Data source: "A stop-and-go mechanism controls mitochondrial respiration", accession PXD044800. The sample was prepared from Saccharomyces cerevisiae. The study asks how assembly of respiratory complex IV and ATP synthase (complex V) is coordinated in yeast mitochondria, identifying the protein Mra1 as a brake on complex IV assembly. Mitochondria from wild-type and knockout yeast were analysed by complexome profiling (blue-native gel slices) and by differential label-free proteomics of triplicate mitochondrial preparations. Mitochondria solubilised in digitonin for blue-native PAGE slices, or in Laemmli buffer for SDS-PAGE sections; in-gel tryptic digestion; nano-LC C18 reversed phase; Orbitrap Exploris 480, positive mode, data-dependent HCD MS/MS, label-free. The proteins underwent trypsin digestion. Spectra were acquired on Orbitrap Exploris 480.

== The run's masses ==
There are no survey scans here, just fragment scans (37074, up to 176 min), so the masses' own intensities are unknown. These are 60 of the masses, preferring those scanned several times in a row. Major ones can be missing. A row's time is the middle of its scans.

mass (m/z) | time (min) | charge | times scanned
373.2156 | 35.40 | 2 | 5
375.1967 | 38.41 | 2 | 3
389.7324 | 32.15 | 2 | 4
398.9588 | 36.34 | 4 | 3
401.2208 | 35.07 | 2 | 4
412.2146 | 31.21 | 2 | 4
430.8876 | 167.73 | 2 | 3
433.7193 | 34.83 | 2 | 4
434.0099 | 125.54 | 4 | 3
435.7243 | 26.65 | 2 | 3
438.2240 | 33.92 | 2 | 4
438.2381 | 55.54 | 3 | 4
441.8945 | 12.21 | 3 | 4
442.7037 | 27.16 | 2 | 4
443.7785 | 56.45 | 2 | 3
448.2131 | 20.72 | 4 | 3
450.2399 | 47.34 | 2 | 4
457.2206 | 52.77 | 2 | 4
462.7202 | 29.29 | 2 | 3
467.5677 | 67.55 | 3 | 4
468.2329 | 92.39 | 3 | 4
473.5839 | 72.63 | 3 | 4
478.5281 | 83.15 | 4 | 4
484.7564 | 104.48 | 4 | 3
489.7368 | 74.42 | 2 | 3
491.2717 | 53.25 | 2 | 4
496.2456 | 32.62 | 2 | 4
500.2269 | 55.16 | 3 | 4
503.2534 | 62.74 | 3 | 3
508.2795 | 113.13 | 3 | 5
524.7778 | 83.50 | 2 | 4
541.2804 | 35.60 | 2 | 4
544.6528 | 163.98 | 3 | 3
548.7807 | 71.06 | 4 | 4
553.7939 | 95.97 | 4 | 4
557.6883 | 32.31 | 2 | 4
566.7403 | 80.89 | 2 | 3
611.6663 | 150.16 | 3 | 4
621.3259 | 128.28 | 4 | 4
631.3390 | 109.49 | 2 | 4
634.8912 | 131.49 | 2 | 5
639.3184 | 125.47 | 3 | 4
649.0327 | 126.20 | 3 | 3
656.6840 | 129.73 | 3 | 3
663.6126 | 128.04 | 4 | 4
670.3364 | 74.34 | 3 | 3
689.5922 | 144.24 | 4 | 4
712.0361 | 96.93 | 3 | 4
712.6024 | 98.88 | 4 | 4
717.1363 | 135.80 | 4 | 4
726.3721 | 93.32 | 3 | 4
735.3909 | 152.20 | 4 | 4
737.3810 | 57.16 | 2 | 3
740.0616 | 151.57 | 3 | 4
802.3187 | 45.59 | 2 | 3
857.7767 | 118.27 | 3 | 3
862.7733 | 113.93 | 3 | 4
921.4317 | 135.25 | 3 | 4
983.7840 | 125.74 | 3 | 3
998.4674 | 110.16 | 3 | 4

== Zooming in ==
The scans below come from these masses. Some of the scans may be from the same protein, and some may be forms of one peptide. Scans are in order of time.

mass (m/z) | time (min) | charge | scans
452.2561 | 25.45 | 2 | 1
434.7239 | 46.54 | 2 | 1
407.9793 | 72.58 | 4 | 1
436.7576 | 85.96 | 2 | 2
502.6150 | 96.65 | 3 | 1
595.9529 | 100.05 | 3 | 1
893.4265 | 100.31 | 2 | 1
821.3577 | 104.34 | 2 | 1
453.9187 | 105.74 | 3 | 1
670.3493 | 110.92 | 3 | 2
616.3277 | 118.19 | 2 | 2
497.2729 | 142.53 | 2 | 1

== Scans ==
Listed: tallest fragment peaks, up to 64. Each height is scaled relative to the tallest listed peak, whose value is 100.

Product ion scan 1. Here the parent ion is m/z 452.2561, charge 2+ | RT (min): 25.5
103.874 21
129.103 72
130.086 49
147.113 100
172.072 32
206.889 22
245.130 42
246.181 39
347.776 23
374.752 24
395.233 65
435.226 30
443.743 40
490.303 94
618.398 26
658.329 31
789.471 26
Peptide matches:
1. NGNKPFVK | 0.99
Source protein: MIOREX complex component 9 (MRX9, Q07349)
Fragment ions:
147.11	y1
490.30	y4
129.10	y1-H2O
395.23	y7^2+
130.09	y1-NH3
245.13	int(PF)
443.74	precursor-NH3^2+
246.18	y2
172.07	b2
658.33	b6
789.47	y7
618.40	y5

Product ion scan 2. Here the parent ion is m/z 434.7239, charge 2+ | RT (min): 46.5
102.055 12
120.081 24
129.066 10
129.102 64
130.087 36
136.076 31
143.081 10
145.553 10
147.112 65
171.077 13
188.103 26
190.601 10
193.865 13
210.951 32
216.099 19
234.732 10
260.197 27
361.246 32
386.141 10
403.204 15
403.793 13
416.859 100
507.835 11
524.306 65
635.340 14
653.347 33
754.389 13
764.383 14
Peptide matches:
1. NTEYTLK | 0.99
Source protein: MIOREX complex component 9 (MRX9, Q07349)
Fragment ions:
524.31	y4
147.11	y1
129.10	y1-H2O
130.09	y1-NH3
653.35	y5
361.25	y3
136.08	Imm-Y
260.20	y2
188.10	a2
216.10	b2
635.34	y5-H2O
754.39	y6
102.06	Imm-E

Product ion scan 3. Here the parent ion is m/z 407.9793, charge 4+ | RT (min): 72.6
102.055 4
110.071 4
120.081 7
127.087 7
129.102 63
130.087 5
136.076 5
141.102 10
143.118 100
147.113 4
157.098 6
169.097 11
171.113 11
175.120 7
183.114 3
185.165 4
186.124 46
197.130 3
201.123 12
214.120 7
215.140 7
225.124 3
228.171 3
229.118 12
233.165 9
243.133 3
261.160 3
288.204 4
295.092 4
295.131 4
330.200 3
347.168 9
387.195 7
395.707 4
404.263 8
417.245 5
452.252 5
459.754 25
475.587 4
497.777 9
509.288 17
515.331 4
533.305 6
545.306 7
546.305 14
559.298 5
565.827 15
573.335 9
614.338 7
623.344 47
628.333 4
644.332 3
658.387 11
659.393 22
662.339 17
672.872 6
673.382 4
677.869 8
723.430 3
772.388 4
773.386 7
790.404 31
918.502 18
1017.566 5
Peptide matches:
1. GLNVDLVKQEETRK | 0.99
Source protein: MIOREX complex component 9 (MRX9, Q07349)
Fragment ions:
143.12	a2
129.10	y1-H2O
623.34	y10^2+
186.12	int(NV-CO)
790.40	y6
459.75	y7^2+
918.50	y7
662.34	y5
509.29	y8^2+
565.83	y9^2+
229.12	int(DL)
201.12	int(DL-CO)
171.11	b2
404.26	y3
614.34	y10-H2O^2+
214.12	int(NV)
773.39	y6-NH3
387.20	y6-NH3^2+
672.87	y11^2+
533.31	y4
1017.57	y8
130.09	y1-NH3
102.06	Imm-E
772.39	y6-H2O
395.71	y6^2+
147.11	y1
228.17	int(VK)
644.33	y5-H2O

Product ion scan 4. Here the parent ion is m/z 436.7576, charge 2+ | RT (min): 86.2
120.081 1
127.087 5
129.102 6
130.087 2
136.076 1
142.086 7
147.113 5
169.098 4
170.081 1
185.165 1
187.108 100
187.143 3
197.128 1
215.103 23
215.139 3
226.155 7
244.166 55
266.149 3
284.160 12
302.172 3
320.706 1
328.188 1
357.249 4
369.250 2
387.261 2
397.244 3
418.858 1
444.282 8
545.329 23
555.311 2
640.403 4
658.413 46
Peptide matches:
1. DVLTSLPK | 0.99
Source protein: MIOREX complex component 9 (MRX9, Q07349)
Fragment ions:
187.11	a2
244.17	y2
658.41	y6
545.33	y5
215.10	b2
284.16	int(LTS-H2O)
444.28	y4
226.16	y2-H2O
129.10	y1-H2O
147.11	y1
640.40	y6-H2O
357.25	y3
302.17	int(LTS)
215.14	int(LT)
187.14	int(LT-CO)
130.09	y1-NH3
197.13	int(LT-H2O)
328.19	b3
320.71	y6-H2O^2+

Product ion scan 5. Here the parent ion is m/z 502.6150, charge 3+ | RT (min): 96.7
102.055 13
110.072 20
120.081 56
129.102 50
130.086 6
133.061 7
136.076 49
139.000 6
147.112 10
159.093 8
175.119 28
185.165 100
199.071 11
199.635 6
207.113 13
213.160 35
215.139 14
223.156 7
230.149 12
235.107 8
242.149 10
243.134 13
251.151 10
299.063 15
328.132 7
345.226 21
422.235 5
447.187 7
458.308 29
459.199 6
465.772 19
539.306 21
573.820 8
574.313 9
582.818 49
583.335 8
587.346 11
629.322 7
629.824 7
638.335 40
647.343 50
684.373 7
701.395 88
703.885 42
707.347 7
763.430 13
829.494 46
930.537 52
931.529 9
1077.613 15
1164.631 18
Peptide matches:
1. VLESFTKNELGIR | 0.99
Source protein: MIOREX complex component 9 (MRX9, Q07349)
Fragment ions:
185.17	a2
701.40	y6
120.08	Imm-F
930.54	y8
647.34	y11^2+
582.82	y10^2+
829.49	y7
703.89	y12^2+
638.34	y11-H2O^2+
213.16	b2
458.31	y4
175.12	y1
345.23	y3
539.31	y9^2+
465.77	y8^2+
1164.63	y10
1077.61	y9
215.14	int(LE-CO)
102.06	Imm-E
243.13	int(LE)
207.11	int(SF-CO)
230.15	int(TK)
587.35	y5
574.31	y10-NH3^2+
235.11	int(SF)
573.82	y10-H2O^2+
684.37	y6-NH3

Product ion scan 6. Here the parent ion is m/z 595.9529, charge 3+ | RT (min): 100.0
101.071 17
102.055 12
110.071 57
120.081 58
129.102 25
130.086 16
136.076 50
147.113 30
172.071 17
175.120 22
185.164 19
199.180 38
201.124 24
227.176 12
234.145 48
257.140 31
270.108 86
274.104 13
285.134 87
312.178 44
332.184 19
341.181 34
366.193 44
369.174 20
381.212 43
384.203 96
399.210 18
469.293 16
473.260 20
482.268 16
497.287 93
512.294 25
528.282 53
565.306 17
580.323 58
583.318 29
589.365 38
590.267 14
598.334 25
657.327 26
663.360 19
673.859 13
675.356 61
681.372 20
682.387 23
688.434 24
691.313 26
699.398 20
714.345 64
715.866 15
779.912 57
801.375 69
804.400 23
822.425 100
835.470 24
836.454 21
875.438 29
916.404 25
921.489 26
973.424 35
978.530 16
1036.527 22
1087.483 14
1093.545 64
Peptide matches:
1. HFVITTNGDSGEFFSK | 0.99
Source protein: MIOREX complex component 9 (MRX9, Q07349)
Fragment ions:
384.20	b3
497.29	b4
285.13	b2
801.38	y7
714.35	y6
120.08	Imm-F
580.32	b5-H2O
110.07	Imm-H
528.28	y4
234.15	y2
366.19	b3-H2O
381.21	y3
973.42	y9
257.14	a2
147.11	y1
657.33	y5
598.33	b5
129.10	y1-H2O
916.40	y8
681.37	b6-H2O
172.07	int(NG)
130.09	y1-NH3
469.29	a4
274.10	int(SGE)
102.06	Imm-E

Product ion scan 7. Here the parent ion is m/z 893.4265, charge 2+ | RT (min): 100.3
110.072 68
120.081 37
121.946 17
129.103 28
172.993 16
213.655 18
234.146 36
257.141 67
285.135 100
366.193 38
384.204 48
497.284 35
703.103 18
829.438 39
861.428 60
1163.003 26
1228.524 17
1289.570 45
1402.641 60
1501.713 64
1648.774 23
The same neutral mass as scan 6, in a different charge state and at about the same time. The peaks in common include that scan's b2, b3, b4 and y2.
Peptide matches:
1. HFVITTNGDSGEFFSK | 0.90
Source protein: MIOREX complex component 9 (MRX9, Q07349)
Fragment ions:
285.14	b2
110.07	Imm-H
257.14	a2
1501.71	y14
1402.64	y13
384.20	b3
1289.57	y12
366.19	b3-H2O
120.08	Imm-F
234.15	y2
497.28	b4
129.10	y1-H2O
1648.77	y15

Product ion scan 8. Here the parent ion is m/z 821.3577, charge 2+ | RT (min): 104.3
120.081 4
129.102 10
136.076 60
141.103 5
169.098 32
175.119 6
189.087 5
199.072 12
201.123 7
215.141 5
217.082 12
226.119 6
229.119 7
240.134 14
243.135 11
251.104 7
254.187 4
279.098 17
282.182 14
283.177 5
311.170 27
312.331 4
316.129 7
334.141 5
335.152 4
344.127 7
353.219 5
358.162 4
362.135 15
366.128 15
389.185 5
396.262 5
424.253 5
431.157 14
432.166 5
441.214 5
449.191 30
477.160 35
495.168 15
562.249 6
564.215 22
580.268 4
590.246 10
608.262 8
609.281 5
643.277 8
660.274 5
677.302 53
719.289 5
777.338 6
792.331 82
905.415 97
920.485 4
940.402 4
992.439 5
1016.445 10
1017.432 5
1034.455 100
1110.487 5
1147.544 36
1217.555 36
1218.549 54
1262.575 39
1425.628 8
Peptide matches:
1. ESYDLELDIDNC[+57.0215]R | 0.99
Source protein: MIOREX complex component 9 (MRX9, Q07349)
Fragment ions:
1034.46	y8
905.42	y7
792.33	y6
136.08	Imm-Y
677.30	y5
1262.58	y10
1147.54	y9
477.16	b4-H2O
449.19	y3
564.22	y4
279.10	int(YD)
366.13	int(SYD)
362.14	b3-H2O
495.17	b4
199.07	b2-H2O
217.08	b2
243.14	int(LE)
590.25	b5-H2O
1016.45	y8-H2O
608.26	b5
1425.63	y11
229.12	int(DL)
251.10	int(SY)
201.12	int(DL-CO)
175.12	y1
189.09	a2
660.27	y5-NH3
215.14	int(LE-CO)
719.29	b6-H2O
432.17	y3-NH3
1017.43	y8-NH3
358.16	int(DLE)
335.15	y2

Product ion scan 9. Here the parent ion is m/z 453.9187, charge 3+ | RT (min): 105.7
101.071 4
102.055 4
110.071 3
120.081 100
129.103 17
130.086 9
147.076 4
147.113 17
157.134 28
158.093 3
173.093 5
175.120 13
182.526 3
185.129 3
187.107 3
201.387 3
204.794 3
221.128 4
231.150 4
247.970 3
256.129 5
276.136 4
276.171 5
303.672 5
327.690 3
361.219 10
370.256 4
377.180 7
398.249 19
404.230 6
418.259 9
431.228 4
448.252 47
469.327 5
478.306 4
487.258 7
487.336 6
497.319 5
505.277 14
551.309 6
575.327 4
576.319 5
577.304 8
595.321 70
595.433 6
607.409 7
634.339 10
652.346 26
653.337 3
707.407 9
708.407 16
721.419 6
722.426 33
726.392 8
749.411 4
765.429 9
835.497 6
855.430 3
Peptide matches:
1. KFQTFIFSSVR | 0.99
Source protein: MIOREX complex component 9 (MRX9, Q07349)
Fragment ions:
120.08	Imm-F
595.32	y5
448.25	y4
652.35	b5
708.41	y6
505.28	b4
175.12	y1
361.22	y3
634.34	b5-H2O
765.43	b6
577.30	y5-H2O
377.18	int(FQT)
404.23	b3
276.17	b2
431.23	y4-NH3
276.14	int(FQ)
101.07	Imm-Q
187.11	int(SV)
158.09	y1-NH3

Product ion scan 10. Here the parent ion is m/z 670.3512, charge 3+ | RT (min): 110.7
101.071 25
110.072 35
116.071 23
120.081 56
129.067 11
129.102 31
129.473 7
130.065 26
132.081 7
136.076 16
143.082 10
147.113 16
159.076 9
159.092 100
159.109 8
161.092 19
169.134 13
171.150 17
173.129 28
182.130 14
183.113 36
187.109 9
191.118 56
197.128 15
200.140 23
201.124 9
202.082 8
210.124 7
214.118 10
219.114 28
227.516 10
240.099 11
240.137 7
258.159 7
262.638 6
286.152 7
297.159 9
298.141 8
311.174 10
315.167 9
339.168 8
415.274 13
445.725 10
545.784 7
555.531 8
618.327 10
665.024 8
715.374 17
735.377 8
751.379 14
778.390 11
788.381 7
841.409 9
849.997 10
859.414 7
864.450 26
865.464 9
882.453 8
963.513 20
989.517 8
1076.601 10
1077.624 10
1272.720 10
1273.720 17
Peptide matches: unknown

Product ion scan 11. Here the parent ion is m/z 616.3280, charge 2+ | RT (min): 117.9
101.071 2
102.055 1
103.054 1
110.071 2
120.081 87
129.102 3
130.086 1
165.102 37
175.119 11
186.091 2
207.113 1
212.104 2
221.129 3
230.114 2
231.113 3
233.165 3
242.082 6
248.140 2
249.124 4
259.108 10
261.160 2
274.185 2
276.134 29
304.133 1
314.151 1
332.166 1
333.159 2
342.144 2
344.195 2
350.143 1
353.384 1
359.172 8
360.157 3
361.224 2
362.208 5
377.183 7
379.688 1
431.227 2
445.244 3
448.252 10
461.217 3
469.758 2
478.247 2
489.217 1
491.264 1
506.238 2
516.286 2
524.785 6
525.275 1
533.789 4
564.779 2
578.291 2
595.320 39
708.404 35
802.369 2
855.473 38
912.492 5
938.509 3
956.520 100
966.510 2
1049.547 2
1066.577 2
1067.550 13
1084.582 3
Against scan 9, the neutral mass is about 128.09 Da lighter. The peaks in common include that scan's y1, y4, y5 and y6. Moved by the same mass: that scan's b3 to 276.13 (b2 here), b4 to 377.18 (b3 here).
Peptide matches:
1. FQTFIFSSVR | 0.99
Source protein: MIOREX complex component 9 (MRX9, Q07349)
Fragment ions:
956.52	y8
120.08	Imm-F
595.32	y5
855.47	y7
708.40	y6
276.13	b2
1067.55	y9-NH3
175.12	y1
448.25	y4
259.11	b2-NH3
359.17	b3-H2O
377.18	b3
362.21	int(TFI)
533.79	y9-H2O^2+
249.12	int(TF)
938.51	y8-H2O
1084.58	y9
360.16	b3-NH3
221.13	int(TF-CO)
233.17	int(FI-CO)
231.11	int(TF-H2O)
261.16	int(FI)
274.19	y2
344.20	y3-NH3
578.29	y5-NH3
248.14	a2
431.23	y4-NH3
506.24	b4-H2O
101.07	Imm-Q
1066.58	y9-H2O
469.76	y8-H2O^2+
230.11	int(QT)
212.10	int(QT-H2O)

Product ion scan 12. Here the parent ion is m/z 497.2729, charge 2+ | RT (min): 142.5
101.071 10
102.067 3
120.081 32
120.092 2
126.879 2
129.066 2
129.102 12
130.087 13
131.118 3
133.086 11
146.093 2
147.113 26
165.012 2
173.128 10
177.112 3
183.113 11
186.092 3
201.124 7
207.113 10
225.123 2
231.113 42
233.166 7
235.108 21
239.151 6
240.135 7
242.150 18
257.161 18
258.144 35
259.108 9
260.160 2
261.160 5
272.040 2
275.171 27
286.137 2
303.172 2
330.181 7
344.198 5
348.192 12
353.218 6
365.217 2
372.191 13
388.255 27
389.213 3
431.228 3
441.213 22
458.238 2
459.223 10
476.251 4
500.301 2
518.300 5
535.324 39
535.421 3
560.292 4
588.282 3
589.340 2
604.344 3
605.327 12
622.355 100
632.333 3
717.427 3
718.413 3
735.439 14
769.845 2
Peptide matches:
1. [-17.0265]-QFLSFLQK | 0.99
Source protein: MIOREX complex component 9 (MRX9, Q07349)
Fragment ions:
622.36	y5
231.11	a2
535.32	y4
258.14	y2-NH3
120.08	Imm-F
388.26	y3
275.17	y2
147.11	y1
441.21	b4-H2O
235.11	int(SF)
257.16	y2-H2O
242.15	int(LQ)
735.44	y6
130.09	y1-NH3
372.19	b3
605.33	y5-NH3
129.10	y1-H2O
348.19	int(FLS)
183.11	int(LS-H2O)
459.22	b4
101.07	Imm-Q
173.13	int(LS-CO)
207.11	int(SF-CO)
259.11	b2
201.12	int(LS)
233.17	int(FL-CO)
330.18	int(FLS-H2O)
344.20	a3
261.16	int(FL)
518.30	y4-NH3
476.25	int(SFLQ)
718.41	y6-NH3
717.43	y6-H2O
588.28	b5-H2O
604.34	y5-H2O
431.23	a4

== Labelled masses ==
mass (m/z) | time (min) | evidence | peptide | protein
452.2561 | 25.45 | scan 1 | NGNKPFVK | MRX9
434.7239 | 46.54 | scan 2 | NTEYTLK | MRX9
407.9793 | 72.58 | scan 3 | GLNVDLVKQEETRK | MRX9
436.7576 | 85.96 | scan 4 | DVLTSLPK | MRX9
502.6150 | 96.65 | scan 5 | VLESFTKNELGIR | MRX9
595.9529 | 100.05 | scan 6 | HFVITTNGDSGEFFSK | MRX9
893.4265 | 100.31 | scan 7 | HFVITTNGDSGEFFSK | MRX9
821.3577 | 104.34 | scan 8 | ESYDLELDIDNC[+57.0215]R | MRX9
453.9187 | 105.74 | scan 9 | KFQTFIFSSVR | MRX9
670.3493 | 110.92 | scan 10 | unassigned | -
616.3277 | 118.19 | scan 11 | FQTFIFSSVR | MRX9
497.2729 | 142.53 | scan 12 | [-17.0265]-QFLSFLQK | MRX9

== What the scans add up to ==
- Scans 1, 2, 3, 4, 5, 6, 7, 8, 9, 11 and 12: 10 peptides of MIOREX complex component 9 (MRX9, Q07349). These scans cover residues 117-124, 183-190, 228-249, 251-263, 277-289, 294-304, 388-403 and 413-419 of its 420 residues.